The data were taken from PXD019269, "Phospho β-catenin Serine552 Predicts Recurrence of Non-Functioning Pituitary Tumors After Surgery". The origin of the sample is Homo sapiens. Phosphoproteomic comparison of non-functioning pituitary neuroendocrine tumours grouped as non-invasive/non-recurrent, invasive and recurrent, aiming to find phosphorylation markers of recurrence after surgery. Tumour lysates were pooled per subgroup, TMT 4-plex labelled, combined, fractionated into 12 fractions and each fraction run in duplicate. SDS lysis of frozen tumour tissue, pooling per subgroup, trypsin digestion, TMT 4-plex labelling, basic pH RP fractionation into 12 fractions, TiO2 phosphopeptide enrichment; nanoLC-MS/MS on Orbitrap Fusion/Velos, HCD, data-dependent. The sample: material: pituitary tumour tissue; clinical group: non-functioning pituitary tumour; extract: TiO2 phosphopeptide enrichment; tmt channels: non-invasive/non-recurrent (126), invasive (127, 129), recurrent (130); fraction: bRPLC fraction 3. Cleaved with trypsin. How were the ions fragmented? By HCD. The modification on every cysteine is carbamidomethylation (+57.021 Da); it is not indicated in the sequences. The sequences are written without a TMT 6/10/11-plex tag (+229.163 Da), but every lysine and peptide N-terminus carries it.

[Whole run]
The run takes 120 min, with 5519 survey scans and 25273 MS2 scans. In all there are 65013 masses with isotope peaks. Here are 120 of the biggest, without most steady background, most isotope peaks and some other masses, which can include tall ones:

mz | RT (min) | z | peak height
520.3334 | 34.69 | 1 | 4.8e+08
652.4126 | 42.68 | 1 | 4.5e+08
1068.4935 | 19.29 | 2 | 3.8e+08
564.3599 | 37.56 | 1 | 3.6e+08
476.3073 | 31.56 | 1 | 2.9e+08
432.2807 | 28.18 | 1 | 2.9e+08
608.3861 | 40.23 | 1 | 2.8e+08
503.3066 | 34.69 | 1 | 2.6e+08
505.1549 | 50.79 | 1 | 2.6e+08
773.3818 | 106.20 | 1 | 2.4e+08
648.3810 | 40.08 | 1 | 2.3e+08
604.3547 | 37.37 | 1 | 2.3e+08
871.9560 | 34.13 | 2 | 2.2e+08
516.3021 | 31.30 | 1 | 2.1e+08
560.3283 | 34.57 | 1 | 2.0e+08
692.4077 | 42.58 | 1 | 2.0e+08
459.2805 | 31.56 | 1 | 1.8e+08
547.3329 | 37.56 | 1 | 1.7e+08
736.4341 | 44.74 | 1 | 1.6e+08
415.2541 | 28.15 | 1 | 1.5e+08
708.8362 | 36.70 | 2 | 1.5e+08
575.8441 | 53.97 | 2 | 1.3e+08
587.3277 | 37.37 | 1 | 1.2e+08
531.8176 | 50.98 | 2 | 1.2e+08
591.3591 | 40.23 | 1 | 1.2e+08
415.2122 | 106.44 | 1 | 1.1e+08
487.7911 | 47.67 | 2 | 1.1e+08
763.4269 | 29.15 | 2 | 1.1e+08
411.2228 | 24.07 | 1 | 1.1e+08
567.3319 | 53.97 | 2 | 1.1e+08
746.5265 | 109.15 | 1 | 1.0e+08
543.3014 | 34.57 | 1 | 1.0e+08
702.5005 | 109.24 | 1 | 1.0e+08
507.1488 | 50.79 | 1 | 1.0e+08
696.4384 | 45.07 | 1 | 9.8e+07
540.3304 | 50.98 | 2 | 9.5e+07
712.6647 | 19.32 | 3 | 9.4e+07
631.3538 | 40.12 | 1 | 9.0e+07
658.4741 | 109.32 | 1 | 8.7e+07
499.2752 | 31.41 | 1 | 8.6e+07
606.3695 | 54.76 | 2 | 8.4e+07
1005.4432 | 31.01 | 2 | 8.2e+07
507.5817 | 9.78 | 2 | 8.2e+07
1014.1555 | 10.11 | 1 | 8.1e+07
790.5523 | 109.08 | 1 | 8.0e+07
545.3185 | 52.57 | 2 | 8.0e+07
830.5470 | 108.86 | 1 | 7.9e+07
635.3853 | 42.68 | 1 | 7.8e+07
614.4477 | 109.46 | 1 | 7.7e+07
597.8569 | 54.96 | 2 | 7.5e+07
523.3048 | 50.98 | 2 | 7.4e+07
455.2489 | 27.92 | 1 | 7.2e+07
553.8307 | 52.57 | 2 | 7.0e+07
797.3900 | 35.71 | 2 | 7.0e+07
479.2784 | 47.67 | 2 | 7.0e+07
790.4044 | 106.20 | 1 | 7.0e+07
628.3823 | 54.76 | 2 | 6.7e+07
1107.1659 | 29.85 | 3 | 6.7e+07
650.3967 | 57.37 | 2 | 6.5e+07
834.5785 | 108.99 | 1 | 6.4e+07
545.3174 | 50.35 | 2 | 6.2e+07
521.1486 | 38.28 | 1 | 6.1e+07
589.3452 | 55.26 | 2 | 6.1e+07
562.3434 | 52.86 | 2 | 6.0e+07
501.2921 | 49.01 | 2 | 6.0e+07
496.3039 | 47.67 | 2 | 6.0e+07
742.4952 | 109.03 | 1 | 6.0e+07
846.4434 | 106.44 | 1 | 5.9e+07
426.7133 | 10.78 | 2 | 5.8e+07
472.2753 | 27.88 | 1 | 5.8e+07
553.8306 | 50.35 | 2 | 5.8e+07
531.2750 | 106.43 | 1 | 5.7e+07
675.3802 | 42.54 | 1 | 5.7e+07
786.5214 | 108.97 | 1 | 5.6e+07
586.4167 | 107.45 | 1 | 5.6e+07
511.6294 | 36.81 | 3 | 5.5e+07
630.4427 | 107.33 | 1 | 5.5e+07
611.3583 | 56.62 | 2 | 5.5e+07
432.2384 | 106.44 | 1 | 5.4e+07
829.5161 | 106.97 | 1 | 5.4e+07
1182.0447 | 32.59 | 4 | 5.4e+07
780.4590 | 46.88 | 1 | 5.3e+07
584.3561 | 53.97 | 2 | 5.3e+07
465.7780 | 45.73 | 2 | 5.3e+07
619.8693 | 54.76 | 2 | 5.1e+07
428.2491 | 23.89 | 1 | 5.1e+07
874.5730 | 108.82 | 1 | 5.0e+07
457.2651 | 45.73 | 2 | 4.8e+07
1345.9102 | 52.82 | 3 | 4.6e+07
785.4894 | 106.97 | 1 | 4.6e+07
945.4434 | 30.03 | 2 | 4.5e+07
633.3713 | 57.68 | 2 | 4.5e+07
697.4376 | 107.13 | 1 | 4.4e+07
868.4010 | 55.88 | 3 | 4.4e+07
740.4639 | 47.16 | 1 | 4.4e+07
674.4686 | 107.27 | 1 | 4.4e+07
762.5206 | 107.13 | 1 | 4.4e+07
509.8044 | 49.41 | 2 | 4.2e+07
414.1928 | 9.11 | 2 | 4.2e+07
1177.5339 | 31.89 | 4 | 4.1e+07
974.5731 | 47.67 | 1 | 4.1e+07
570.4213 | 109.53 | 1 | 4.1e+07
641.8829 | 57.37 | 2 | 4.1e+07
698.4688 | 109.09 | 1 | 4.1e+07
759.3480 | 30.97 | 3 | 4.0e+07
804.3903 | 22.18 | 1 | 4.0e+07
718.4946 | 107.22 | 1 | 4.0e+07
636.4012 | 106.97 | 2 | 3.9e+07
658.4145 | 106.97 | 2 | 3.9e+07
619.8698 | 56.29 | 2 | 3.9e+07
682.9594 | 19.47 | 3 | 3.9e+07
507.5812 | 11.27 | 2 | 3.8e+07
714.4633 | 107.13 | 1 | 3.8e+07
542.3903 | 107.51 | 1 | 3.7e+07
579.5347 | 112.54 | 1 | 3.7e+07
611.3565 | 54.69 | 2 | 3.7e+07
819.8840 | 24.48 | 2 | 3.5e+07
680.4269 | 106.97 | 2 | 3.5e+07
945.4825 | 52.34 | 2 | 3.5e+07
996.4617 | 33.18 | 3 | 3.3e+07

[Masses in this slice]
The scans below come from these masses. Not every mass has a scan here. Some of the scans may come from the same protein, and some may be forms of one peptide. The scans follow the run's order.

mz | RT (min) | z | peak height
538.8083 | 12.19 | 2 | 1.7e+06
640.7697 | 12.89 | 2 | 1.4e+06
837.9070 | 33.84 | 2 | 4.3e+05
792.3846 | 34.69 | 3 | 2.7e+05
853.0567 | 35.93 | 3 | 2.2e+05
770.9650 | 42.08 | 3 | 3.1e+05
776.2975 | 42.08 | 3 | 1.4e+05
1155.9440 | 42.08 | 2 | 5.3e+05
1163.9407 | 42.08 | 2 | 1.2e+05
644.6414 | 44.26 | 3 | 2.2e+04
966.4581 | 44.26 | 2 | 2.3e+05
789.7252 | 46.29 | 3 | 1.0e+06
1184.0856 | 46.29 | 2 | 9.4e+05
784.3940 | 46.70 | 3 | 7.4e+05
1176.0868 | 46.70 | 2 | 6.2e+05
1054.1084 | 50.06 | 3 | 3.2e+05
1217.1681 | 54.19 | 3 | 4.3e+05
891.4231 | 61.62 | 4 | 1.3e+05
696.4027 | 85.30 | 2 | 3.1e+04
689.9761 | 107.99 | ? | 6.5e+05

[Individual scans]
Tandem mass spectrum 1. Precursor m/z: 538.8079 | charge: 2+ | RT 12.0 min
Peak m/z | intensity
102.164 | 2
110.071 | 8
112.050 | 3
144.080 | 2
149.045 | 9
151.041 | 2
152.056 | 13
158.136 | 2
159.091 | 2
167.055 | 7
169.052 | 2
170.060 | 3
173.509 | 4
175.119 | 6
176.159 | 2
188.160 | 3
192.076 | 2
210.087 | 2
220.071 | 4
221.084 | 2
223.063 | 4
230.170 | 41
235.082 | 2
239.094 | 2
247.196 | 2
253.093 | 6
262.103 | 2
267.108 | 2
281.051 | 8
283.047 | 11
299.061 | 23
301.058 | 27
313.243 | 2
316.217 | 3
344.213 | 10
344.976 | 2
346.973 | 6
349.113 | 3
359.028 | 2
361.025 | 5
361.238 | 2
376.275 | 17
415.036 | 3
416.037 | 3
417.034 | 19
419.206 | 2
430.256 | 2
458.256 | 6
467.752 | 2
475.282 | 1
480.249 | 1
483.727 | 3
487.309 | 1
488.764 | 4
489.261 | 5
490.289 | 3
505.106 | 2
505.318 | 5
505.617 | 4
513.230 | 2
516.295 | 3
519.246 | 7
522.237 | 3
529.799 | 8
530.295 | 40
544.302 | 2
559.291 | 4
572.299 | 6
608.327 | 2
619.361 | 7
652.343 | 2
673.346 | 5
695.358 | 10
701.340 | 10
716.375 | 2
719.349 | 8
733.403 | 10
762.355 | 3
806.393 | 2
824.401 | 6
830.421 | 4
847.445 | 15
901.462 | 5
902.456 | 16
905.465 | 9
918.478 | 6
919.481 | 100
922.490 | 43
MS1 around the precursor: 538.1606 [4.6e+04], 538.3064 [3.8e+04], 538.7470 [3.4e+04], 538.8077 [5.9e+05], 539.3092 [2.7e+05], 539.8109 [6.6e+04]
Assignments: 376.275 y1 | 505.318 y2 | 619.361 y3 | 733.403 y5 | 344.213 b2 | 458.256 b4 | 572.299 b5 | 701.340 b6 | 487.309 y2-H2O | 716.375 y5-NH3 | 316.217 a2 | 544.302 a5 | 673.346 a6 | 529.799 p-H2O^2+ | 530.295 p-NH3^2+ | 230.170 cleaved tag
Peptide call: GGGGNEK - 0.90
From: Probable ATP-dependent RNA helicase DDX46 (DDX46, Q7L014)

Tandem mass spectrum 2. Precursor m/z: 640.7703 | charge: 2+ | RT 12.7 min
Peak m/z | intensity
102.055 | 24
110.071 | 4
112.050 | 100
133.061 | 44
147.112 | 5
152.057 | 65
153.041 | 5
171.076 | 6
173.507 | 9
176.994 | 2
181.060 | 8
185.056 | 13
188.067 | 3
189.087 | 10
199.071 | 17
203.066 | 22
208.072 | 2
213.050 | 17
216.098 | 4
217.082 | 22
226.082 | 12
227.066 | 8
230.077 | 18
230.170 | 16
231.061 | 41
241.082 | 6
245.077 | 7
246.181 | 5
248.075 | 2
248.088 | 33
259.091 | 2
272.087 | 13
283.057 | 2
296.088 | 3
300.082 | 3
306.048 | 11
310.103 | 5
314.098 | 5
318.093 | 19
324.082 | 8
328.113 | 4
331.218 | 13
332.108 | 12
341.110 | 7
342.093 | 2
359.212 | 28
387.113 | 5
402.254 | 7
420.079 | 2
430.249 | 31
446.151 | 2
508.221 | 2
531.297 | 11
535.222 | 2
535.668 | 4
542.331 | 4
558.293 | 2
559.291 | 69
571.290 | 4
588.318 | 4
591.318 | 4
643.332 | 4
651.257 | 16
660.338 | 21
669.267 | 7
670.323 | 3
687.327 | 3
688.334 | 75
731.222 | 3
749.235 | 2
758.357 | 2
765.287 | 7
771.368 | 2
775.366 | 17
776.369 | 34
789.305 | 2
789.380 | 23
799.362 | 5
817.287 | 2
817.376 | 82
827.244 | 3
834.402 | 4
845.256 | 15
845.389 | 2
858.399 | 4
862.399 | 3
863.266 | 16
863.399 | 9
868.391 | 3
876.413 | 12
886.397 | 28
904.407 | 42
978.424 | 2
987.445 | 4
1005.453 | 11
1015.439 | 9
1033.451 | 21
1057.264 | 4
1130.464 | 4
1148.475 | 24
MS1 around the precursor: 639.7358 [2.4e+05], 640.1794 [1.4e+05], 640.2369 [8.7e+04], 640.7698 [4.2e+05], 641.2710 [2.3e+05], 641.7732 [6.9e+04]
Assignments: 133.061 y1 | 248.088 y2 | 359.212 b1 | 430.249 b2 | 559.291 b3 | 688.334 b4 | 817.376 b5 | 904.407 b6 | 1033.451 b7 | 1148.475 b8 | 230.077 y2-H2O | 231.061 y2-NH3 | 446.151 y4-H2O | 670.323 b4-H2O | 799.362 b5-H2O | 886.397 b6-H2O | 1015.439 b7-H2O | 1130.464 b8-H2O | 331.218 a1 | 402.254 a2 | 531.297 a3 | 660.338 a4 | 789.380 a5 | 876.413 a6 | 1005.453 a7 | 189.087 ES-CO internal | 199.071 ES-H2O internal | 217.082 ES internal | 227.066 ED-H2O internal | 241.082 EE-H2O internal | 245.077 ED internal | 259.091 EE internal | 314.098 SED-H2O internal | 332.108 SED internal | 102.055 imm(E) | 230.170 cleaved tag
Peptide call: EAEEESEDN - 0.99
From: Eukaryotic translation initiation factor 4 gamma 3 (EIF4G3, O43432)

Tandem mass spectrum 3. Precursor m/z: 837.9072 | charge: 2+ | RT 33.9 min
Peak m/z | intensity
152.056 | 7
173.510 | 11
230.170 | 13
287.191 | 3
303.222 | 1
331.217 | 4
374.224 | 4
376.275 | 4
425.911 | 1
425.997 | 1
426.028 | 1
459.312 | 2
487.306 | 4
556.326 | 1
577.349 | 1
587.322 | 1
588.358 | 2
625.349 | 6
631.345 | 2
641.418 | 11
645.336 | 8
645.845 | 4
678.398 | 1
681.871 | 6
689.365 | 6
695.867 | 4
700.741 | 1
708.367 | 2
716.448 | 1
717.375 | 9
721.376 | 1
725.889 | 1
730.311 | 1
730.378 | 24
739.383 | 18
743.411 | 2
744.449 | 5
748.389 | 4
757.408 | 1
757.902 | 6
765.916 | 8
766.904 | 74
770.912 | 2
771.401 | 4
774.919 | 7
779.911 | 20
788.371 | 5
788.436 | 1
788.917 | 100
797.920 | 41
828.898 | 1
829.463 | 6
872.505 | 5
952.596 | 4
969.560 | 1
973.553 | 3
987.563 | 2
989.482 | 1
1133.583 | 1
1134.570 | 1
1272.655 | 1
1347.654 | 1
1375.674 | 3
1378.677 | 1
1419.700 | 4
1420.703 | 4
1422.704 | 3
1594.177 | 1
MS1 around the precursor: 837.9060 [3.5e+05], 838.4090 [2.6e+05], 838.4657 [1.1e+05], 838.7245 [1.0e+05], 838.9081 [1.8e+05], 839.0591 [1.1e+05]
Assignments: 287.191 b1 | 374.224 b2 | 487.306 b3 | 588.358 b4 | 744.449 b6 | 872.505 b7 | 973.553 b8 | 1133.583 b9 | 645.336 b10^2+ | 695.867 b11^2+ | 989.482 y9-H3PO4 | 1272.655 b10-NH3 | 730.378 b12-H3PO4^2+ | 459.312 a3 | 716.448 a6 | 788.917 p-H3PO4^2+ | 828.898 p-H2O^2+ | 230.170 cleaved tag
Peptide call: GSLTGVQTCRTS(ph)V - 0.95; else GSLTGVQTCRT(ph)SV - 0.05
The doubt is over which residue is modified.
From: Endosialin (CD248, Q9HCU0)

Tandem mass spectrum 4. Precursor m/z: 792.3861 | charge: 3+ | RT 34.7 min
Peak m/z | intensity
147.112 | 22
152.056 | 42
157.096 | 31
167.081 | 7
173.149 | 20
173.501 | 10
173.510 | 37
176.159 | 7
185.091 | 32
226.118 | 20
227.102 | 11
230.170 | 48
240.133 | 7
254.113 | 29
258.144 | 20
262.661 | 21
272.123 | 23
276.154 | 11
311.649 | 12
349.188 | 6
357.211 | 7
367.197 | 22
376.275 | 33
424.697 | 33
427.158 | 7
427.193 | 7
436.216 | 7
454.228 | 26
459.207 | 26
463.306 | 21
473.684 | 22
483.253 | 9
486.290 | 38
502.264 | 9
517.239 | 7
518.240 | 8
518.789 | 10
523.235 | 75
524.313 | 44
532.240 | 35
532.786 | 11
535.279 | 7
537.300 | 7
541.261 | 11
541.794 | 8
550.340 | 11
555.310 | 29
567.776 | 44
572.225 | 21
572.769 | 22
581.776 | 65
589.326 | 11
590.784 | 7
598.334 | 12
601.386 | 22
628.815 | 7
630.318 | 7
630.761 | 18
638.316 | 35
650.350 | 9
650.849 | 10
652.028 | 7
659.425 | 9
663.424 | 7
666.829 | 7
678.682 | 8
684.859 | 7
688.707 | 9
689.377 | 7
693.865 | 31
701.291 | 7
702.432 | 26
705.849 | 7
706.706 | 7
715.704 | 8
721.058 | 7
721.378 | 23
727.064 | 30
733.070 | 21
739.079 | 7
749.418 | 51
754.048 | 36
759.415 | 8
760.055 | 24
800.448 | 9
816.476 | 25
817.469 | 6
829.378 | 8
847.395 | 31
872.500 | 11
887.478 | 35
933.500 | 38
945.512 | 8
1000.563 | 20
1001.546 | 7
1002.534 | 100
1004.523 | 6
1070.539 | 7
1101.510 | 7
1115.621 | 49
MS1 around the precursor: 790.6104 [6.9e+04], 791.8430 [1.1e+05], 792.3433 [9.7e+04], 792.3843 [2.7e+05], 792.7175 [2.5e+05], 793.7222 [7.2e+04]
Assignments: 601.386 y3 | 702.432 y4 | 816.476 y5 | 945.512 y6 | 1002.534 y7 | 1115.621 y8 | 473.684 b5^2+ | 630.761 b8^2+ | 226.118 y2-H2O | 227.102 y2-NH3 | 311.649 b3-H3PO4^2+ | 424.697 b5-H3PO4^2+ | 532.240 b7-H3PO4^2+ | 572.225 b7-H2O^2+ | 581.776 b8-H3PO4^2+ | 638.316 b9-H3PO4^2+ | 666.829 b10-H3PO4^2+ | 541.261 PESQV internal | 230.170 cleaved tag
Peptide call: S(ph)RS(ph)PESQVIGENTKQP - 0.98
From: Isoform 2 of Zinc finger Ran-binding domain-containing protein 2 (ZRANB2, O95218-2)

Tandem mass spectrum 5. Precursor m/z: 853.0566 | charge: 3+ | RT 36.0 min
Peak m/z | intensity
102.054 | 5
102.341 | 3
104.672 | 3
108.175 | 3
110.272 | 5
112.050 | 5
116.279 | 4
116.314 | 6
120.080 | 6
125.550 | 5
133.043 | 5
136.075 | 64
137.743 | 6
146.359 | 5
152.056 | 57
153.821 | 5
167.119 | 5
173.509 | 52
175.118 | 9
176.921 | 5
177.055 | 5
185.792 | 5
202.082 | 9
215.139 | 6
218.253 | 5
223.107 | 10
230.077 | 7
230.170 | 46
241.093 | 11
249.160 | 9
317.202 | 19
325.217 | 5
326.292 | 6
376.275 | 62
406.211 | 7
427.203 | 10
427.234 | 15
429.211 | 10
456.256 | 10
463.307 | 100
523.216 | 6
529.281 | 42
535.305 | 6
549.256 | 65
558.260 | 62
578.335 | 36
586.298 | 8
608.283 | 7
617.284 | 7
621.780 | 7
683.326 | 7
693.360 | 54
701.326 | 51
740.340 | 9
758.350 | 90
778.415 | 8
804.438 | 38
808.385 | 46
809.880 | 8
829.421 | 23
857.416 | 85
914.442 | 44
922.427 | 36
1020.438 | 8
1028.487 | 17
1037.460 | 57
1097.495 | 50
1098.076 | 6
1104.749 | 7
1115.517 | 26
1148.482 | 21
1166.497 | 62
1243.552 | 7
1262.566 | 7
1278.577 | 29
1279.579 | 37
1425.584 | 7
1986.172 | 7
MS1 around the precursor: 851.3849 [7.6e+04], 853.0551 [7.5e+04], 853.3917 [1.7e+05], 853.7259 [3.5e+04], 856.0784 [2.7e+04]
Assignments: 376.275 y1 | 463.307 y2 | 578.335 y3 | 693.360 y4 | 808.385 y5 | 922.427 y6 | 1037.460 y7 | 1166.497 y8 | 1279.579 y9 | 317.202 b1 | 529.281 b3 | 586.298 b4 | 701.326 b5 | 758.350 b6 | 857.416 b7 | 914.442 b8 | 1028.487 b9 | 1115.517 b10 | 1278.577 b11 | 1020.438 y7-NH3 | 1148.482 y8-H2O | 1262.566 y9-NH3 | 683.326 b5-H2O | 740.340 b6-H2O | 1097.495 b10-H2O | 829.421 a7 | 202.082 NS internal | 230.077 DN internal | 102.054 imm(E) | 136.075 imm(Y) | 230.170 cleaved tag
Peptide call: SPDGDGVGNSYIEDNDDDSK - 0.99
From: F-box only protein 9 (FBXO9, Q9UK97)

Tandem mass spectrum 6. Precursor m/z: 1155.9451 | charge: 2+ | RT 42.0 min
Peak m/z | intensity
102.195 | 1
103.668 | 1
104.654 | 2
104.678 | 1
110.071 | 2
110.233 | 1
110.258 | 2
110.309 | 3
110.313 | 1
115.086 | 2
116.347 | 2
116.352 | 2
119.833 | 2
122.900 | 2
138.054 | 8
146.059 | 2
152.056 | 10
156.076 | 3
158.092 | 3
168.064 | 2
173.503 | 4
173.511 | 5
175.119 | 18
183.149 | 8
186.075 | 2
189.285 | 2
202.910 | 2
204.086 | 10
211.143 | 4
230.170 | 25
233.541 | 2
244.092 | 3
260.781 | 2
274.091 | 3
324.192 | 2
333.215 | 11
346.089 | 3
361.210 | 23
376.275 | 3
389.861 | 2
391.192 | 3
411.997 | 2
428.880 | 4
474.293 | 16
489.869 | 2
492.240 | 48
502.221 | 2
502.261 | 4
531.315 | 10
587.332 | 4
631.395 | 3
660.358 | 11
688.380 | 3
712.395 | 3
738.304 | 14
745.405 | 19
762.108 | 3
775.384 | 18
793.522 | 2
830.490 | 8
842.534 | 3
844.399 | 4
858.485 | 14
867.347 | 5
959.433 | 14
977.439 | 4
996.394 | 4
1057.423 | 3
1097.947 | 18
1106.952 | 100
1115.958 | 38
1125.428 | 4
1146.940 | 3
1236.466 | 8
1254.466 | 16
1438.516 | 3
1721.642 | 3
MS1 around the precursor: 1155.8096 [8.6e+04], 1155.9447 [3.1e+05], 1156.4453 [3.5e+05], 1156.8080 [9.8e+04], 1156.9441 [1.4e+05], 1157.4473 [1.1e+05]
Assignments: 175.119 y1 | 391.192 y3 | 492.240 y4 | 738.304 y6 | 867.347 y7 | 996.394 y8 | 1125.428 y9 | 1254.466 y10 | 361.210 b1 | 474.293 b2 | 531.315 b3 | 660.358 b4 | 775.384 b5 | 158.092 y1-NH3 | 1236.466 y10-H2O | 1438.516 y12-H3PO4 | 844.399 b6-H3PO4 | 959.433 b7-H3PO4 | 333.215 a1 | 1106.952 p-H3PO4^2+ | 1146.940 p-H2O^2+ | 230.170 cleaved tag
Peptide call: MLGEDS(ph)DEEEEMDTSER - 0.99
From: Kanadaptin (SLC4A1AP, Q9BWU0)

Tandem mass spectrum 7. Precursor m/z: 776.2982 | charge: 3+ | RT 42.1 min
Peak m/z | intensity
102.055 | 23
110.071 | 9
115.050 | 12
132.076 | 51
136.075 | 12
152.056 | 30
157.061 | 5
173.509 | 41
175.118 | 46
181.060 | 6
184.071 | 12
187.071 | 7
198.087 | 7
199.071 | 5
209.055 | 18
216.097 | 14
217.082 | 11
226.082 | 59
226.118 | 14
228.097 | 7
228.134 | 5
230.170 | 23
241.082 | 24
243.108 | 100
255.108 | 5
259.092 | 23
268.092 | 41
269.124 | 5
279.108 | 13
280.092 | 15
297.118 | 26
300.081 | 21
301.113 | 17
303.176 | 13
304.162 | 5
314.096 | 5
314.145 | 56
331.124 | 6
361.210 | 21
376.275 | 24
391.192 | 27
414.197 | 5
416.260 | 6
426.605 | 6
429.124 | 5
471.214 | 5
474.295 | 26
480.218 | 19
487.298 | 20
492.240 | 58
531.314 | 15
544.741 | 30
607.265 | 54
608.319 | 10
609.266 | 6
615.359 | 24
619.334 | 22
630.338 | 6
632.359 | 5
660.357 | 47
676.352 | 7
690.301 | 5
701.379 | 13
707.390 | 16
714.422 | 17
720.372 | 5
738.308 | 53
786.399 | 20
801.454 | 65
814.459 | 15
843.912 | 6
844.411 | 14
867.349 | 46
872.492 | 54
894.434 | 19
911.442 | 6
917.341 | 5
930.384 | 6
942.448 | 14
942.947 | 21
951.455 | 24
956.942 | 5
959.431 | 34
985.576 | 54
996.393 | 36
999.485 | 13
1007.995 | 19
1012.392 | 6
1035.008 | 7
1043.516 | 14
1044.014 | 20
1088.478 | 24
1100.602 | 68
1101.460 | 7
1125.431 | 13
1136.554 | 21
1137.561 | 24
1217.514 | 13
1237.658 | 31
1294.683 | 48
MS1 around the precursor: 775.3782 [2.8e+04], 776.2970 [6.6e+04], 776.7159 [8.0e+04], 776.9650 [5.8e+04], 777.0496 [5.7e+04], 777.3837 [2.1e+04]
Relative to scan 6, this peptide measures about 16.00 Da heavier. Shared peaks include scan 6's b1, b2, b3, b4, y1, y3 and y4. Shifted by that mass: scan 6's y8 to 1012.392.
Assignments: 175.118 y1 | 304.162 y2 | 391.192 y3 | 492.240 y4 | 607.265 y5 | 1012.392 y8 | 361.210 b1 | 474.295 b2 | 531.314 b3 | 660.357 b4 | 690.301 y6-CH4SO | 844.411 b6-H3PO4 | 959.431 b7-H3PO4 | 1088.478 b8-H3PO4 | 1217.514 b9-H3PO4 | 632.359 a4 | 102.055 imm(E) | 230.170 cleaved tag
Peptide call: MLGEDS(ph)DEEEEM(ox)DTSER - 0.99
From: Kanadaptin (SLC4A1AP, Q9BWU0)

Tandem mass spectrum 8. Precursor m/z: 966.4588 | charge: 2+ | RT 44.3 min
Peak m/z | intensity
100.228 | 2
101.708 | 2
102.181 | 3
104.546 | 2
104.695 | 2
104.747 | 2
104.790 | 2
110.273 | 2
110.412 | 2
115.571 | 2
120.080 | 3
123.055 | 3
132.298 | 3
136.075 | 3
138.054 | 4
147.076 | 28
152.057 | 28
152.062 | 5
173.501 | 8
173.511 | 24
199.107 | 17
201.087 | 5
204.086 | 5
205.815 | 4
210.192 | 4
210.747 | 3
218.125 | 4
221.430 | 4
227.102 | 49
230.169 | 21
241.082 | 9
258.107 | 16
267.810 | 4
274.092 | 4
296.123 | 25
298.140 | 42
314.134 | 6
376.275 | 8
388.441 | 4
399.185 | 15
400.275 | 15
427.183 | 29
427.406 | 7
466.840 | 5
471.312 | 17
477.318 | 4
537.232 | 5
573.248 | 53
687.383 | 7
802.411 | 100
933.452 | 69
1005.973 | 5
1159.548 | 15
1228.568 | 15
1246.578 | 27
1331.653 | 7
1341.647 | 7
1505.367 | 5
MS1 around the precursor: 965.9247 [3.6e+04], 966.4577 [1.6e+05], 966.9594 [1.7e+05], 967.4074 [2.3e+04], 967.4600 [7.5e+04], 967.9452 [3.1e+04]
Assignments: 147.076 y1 | 573.248 y5 | 400.275 b2 | 471.312 b3 | 687.383 b5 | 802.411 b6 | 933.452 b7 | 1159.548 b9 | 1246.578 b10 | 258.107 y2-H2O | 1228.568 b10-H2O | 1341.647 b11-H2O | 199.107 PE-CO internal | 201.087 EA internal | 227.102 PE internal | 296.123 PES-H2O internal | 298.140 PEA internal | 314.134 PES internal | 427.183 PEAE internal | 230.169 cleaved tag
Peptide call: AVASEDMPESLPEAEQ - 0.99
From: Spectrin beta chain, erythrocytic (SPTB, P11277)

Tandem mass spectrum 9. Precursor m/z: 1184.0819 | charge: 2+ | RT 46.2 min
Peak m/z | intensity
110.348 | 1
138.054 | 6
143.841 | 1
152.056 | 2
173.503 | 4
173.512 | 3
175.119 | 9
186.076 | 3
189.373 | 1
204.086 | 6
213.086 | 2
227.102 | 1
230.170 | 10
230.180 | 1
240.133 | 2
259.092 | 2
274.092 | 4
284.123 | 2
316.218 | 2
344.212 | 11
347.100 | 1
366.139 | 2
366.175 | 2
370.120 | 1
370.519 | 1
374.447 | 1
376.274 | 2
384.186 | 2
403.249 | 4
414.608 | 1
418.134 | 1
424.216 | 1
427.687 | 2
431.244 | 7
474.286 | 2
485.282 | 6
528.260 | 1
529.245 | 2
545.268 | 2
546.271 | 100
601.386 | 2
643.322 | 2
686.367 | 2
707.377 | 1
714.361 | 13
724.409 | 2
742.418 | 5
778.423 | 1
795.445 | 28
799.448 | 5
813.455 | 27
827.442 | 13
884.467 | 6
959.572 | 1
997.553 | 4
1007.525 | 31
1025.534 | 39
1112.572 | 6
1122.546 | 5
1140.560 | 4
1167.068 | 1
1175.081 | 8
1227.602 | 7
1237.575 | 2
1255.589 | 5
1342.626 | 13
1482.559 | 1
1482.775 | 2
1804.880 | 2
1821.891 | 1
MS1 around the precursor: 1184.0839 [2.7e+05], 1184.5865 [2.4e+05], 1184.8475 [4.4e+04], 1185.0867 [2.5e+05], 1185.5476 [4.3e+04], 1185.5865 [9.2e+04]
Assignments: 175.119 y1 | 742.418 y7 | 813.455 y8 | 1025.534 y10 | 1140.560 y11 | 1255.589 y12 | 1821.891 y18 | 344.212 b1 | 431.244 b2 | 546.271 b3 | 643.322 b4 | 714.361 b5 | 827.442 b6 | 884.467 b7 | 997.553 b8 | 1112.572 b9 | 1227.602 b10 | 1342.626 b11 | 1007.525 y10-H2O | 1122.546 y11-H2O | 1237.575 y12-H2O | 1804.880 y18-NH3 | 528.260 b3-H2O | 529.245 b3-NH3 | 316.218 a1 | 403.249 a2 | 686.367 a5 | 799.448 a6 | 1175.081 p-H2O^2+ | 213.086 DP internal | 284.123 DPA internal | 384.186 P(ox)AAQ internal | 230.170 cleaved tag
Peptide call: NSDPALGLDDDPDAP(ox)AAQLAR - 0.65; else something else - 0.35
From: ProSAAS (PCSK1N, Q9UHG2), if the peptide is right

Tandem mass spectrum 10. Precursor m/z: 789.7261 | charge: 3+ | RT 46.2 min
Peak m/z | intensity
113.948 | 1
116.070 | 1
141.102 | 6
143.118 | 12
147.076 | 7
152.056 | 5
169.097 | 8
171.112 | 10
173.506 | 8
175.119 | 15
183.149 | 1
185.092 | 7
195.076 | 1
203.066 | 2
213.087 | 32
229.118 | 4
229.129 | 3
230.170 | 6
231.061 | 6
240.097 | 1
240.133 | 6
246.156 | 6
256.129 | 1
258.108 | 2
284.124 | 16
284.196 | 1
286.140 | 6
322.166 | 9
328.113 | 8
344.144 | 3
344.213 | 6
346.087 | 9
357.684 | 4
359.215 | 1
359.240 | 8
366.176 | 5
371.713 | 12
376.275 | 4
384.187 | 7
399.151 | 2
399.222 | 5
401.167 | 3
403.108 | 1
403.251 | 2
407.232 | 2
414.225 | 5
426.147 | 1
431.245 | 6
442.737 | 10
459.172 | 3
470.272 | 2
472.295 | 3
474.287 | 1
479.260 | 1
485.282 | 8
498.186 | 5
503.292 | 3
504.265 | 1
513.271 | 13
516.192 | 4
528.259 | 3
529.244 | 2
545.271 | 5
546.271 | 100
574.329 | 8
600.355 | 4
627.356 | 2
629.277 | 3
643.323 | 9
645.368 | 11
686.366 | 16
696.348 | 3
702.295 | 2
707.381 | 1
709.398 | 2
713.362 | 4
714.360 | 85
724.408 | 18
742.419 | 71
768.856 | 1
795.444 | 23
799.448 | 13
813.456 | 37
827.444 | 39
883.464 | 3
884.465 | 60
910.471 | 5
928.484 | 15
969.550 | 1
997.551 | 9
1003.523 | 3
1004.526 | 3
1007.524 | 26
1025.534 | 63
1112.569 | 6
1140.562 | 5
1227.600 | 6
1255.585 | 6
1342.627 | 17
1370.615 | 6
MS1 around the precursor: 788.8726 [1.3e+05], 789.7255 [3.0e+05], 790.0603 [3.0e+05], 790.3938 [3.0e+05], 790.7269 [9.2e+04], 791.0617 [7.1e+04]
Assignments: none made
Peptide call: none found

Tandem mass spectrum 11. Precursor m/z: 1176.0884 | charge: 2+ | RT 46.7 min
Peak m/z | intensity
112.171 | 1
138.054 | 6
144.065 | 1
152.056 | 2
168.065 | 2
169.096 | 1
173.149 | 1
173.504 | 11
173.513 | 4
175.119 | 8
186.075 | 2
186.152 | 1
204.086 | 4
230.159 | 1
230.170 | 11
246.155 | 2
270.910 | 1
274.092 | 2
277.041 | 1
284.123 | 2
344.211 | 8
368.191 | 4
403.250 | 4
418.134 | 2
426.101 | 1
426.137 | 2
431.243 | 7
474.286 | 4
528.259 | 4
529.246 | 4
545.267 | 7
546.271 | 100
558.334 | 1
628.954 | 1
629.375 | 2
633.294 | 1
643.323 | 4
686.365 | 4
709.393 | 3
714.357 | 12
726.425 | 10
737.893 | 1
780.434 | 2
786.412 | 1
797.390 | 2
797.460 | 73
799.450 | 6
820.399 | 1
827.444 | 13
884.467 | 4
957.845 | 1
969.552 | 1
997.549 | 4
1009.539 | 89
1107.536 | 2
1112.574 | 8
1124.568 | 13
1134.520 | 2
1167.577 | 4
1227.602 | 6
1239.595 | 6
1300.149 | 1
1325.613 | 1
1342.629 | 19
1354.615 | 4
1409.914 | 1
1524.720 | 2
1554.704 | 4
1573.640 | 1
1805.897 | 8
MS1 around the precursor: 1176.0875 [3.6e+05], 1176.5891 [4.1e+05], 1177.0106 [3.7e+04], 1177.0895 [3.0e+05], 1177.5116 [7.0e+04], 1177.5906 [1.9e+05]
Assignments: 175.119 y1 | 246.155 y2 | 558.334 y5 | 629.375 y6 | 726.425 y7 | 797.460 y8 | 1009.539 y10 | 1124.568 y11 | 1239.595 y12 | 1354.615 y13 | 1524.720 y15 | 1805.897 y18 | 344.211 b1 | 431.243 b2 | 546.271 b3 | 643.323 b4 | 714.357 b5 | 827.444 b6 | 884.467 b7 | 997.549 b8 | 1112.574 b9 | 1227.602 b10 | 1342.629 b11 | 1554.704 b13 | 709.393 y7-NH3 | 780.434 y8-NH3 | 1107.536 y11-NH3 | 528.259 b3-H2O | 529.246 b3-NH3 | 1325.613 b11-NH3 | 403.250 a2 | 686.365 a5 | 799.450 a6 | 969.552 a8 | 1167.577 p-NH3^2+ | 169.096 PA internal | 284.123 DPA internal | 368.191 PAAQ internal | 230.170 cleaved tag
Peptide call: NSDPALGLDDDPDAPAAQLAR - 0.99
From: ProSAAS (PCSK1N, Q9UHG2)

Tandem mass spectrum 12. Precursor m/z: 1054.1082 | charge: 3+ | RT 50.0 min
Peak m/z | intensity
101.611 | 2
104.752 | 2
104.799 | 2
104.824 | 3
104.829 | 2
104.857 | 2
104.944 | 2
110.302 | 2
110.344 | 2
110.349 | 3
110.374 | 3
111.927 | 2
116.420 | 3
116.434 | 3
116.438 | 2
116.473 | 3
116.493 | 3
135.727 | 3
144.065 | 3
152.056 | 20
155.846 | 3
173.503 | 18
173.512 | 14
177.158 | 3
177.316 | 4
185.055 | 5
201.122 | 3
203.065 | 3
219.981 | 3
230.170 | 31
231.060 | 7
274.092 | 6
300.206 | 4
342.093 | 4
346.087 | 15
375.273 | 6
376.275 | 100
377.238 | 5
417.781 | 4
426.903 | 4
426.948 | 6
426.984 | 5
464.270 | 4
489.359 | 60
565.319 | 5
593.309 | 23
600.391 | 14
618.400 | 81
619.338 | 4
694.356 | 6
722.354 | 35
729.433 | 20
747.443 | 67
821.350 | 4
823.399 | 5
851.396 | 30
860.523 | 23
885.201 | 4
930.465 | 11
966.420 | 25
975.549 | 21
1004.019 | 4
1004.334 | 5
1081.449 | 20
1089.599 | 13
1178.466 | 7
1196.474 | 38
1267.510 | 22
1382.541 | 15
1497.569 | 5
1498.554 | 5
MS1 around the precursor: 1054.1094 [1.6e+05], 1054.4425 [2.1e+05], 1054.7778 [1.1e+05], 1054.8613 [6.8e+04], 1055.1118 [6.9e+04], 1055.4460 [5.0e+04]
Assignments: 376.275 y1 | 489.359 y2 | 618.400 y3 | 747.443 y4 | 860.523 y5 | 975.549 y6 | 1089.599 y7 | 377.238 b1 | 464.270 b2 | 593.309 b3 | 722.354 b4 | 851.396 b5 | 966.420 b6 | 1081.449 b7 | 1196.474 b8 | 1267.510 b9 | 1382.541 b10 | 1497.569 b11 | 600.391 y3-H2O | 729.433 y4-H2O | 1178.466 b8-H2O | 565.319 a3 | 694.356 a4 | 823.399 a5 | 203.065 DD-CO internal | 231.060 DD internal | 346.087 DDD internal | 230.170 cleaved tag
Peptide call: FSEEEDDDADDDDDDNNDLEELK - 0.99
From: DNA topoisomerase 2-beta (TOP2B, Q02880)

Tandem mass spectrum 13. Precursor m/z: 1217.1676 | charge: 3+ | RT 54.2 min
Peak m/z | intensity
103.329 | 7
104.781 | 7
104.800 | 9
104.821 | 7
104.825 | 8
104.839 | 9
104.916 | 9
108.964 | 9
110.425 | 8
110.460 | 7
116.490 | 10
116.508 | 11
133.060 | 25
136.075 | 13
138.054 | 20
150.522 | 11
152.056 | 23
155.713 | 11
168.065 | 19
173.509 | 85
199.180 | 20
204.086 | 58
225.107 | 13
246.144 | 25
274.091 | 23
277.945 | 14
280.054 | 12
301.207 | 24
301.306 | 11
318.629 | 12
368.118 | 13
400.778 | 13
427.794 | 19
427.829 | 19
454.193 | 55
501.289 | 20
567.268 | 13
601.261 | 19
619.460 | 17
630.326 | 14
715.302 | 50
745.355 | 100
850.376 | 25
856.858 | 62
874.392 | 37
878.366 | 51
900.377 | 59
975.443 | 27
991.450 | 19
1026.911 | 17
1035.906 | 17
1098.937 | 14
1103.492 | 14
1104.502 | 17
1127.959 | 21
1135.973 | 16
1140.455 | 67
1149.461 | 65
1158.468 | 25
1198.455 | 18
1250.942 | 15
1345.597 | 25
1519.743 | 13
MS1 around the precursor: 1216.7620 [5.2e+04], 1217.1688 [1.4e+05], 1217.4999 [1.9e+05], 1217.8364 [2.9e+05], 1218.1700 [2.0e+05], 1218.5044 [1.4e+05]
Assignments: 133.060 y1 | 246.144 y2 | 301.207 b1 | 501.289 b3 | 630.326 b4 | 745.355 b5 | 874.392 b6 | 975.443 b7 | 1103.492 b8 | 1345.597 b10 | 856.858 b13^2+ | 900.377 b14^2+ | 1035.906 b17-H3PO4^2+ | 1158.468 b20-H3PO4^2+ | 1198.455 b20-H2O^2+ | 368.118 HDD internal | 454.193 PSGPD internal | 601.261 PSGPDF internal | 136.075 imm(Y) | 1104.502 b8 isotope
Peptide call: AAEEDETQNQHDDSSS(ph)DSGTPSGPDFNYILN - 0.25; else AAEEDETQNQHDDSSSDSGT(ph)PSGPDFNYILN - 0.25; else AAEEDETQNQHDDSS(ph)SDSGTPSGPDFNYILN - 0.15; else AAEEDETQNQHDDSSSDS(ph)GTPSGPDFNYILN - 0.15; else something else - 0.20
The doubt is over which residue is modified.
From: DNA topoisomerase 2-beta (TOP2B, Q02880), if the peptide is right

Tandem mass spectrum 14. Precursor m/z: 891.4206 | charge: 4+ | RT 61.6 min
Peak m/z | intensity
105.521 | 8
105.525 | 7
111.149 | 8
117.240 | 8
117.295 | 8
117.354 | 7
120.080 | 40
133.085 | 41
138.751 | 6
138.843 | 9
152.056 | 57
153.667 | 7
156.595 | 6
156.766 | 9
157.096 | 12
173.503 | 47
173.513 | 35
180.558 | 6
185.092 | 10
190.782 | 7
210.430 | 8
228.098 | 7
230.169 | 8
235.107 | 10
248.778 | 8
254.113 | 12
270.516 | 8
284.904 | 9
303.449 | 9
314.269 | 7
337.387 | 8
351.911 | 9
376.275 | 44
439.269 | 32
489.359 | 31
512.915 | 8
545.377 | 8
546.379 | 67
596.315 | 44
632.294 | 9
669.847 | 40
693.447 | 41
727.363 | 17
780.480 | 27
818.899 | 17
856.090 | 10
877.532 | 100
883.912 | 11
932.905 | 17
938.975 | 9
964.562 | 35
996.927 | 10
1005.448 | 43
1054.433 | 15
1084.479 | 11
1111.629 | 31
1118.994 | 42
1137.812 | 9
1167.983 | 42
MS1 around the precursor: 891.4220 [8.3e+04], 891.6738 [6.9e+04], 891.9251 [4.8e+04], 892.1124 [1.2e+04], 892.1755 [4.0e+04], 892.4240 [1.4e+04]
Assignments: 376.275 y1 | 489.359 y2 | 546.379 y3 | 693.447 y4 | 780.480 y5 | 877.532 y6 | 439.269 y6^2+ | 964.562 y7 | 1111.629 y8 | 596.315 b7^2+ | 669.847 b8^2+ | 727.363 b9^2+ | 996.927 b13^2+ | 1054.433 b14^2+ | 818.899 b11-H3PO4^2+ | 1005.448 b14-H3PO4^2+ | 1084.479 b16-H3PO4^2+ | 1167.983 b17-H2O^2+ | 157.096 SP-CO internal | 185.092 SP internal | 235.107 FS internal | 120.080 imm(F) | 230.169 cleaved tag
Peptide call: SEDDSAKFDS(ph)NEEDSASVFSPSFGLK - 0.95
From: DNA topoisomerase 2-beta (TOP2B, Q02880)

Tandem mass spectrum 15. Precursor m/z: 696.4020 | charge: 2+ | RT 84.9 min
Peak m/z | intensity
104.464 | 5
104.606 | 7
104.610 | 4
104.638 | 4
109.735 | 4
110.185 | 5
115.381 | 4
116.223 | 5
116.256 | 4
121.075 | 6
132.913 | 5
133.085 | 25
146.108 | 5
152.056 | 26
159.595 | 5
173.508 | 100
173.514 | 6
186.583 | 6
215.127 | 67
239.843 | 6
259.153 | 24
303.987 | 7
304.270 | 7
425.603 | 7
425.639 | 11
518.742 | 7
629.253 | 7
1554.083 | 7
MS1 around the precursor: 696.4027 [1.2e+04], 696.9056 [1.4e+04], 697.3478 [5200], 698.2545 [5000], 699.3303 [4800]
Assignments: none made
Peptide call: no confident match

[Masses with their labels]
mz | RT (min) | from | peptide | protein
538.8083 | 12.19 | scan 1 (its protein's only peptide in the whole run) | GGGGNEK | DDX46 (rests on one peptide)
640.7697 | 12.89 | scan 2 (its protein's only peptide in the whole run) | EAEEESEDN | EIF4G3 (rests on one peptide)
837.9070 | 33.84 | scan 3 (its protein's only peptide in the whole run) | GSLTGVQTCRTS(ph)V (site uncertain) | CD248 (rests on one peptide)
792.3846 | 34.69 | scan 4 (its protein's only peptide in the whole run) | S(ph)RS(ph)PESQVIGENTKQP | ZRANB2 (rests on one peptide)
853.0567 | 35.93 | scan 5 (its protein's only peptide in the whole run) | SPDGDGVGNSYIEDNDDDSK | FBXO9 (rests on one peptide)
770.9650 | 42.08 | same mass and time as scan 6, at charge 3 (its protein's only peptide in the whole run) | MLGEDS(ph)DEEEEMDTSER | SLC4A1AP (rests on one peptide)
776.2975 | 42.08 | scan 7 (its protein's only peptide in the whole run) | MLGEDS(ph)DEEEEM(ox)DTSER | SLC4A1AP (rests on one peptide)
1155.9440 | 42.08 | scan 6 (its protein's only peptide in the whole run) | MLGEDS(ph)DEEEEMDTSER | SLC4A1AP (rests on one peptide)
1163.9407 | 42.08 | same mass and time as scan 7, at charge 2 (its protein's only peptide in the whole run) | MLGEDS(ph)DEEEEM(ox)DTSER | SLC4A1AP (rests on one peptide)
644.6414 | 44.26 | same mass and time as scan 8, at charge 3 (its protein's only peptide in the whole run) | AVASEDMPESLPEAEQ | SPTB (rests on one peptide)
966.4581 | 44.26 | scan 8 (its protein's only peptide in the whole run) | AVASEDMPESLPEAEQ | SPTB (rests on one peptide)
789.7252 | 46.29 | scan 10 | not assigned | -
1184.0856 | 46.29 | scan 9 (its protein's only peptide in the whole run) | NSDPALGLDDDPDAP(ox)AAQLAR (uncertain) | PCSK1N, if the peptide is right (rests on one peptide)
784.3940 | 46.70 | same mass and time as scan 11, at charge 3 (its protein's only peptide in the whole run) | NSDPALGLDDDPDAPAAQLAR | PCSK1N (rests on one peptide)
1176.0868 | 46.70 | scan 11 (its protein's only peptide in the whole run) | NSDPALGLDDDPDAPAAQLAR | PCSK1N (rests on one peptide)
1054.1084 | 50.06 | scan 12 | FSEEEDDDADDDDDDNNDLEELK | TOP2B
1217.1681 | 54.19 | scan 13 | AAEEDETQNQHDDSSS(ph)DSGTPSGPDFNYILN (only a guess) | TOP2B, if the peptide is right
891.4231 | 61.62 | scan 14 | SEDDSAKFDS(ph)NEEDSASVFSPSFGLK | TOP2B
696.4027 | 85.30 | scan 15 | not assigned | -
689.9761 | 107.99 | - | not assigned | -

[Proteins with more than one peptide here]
- Scans 12 and 14: 2 peptides of DNA topoisomerase 2-beta (TOP2B, Q02880). These scans cover residues 1374-1396 and 1457-1482 of its 1626 residues. Scan 13 may belong here too.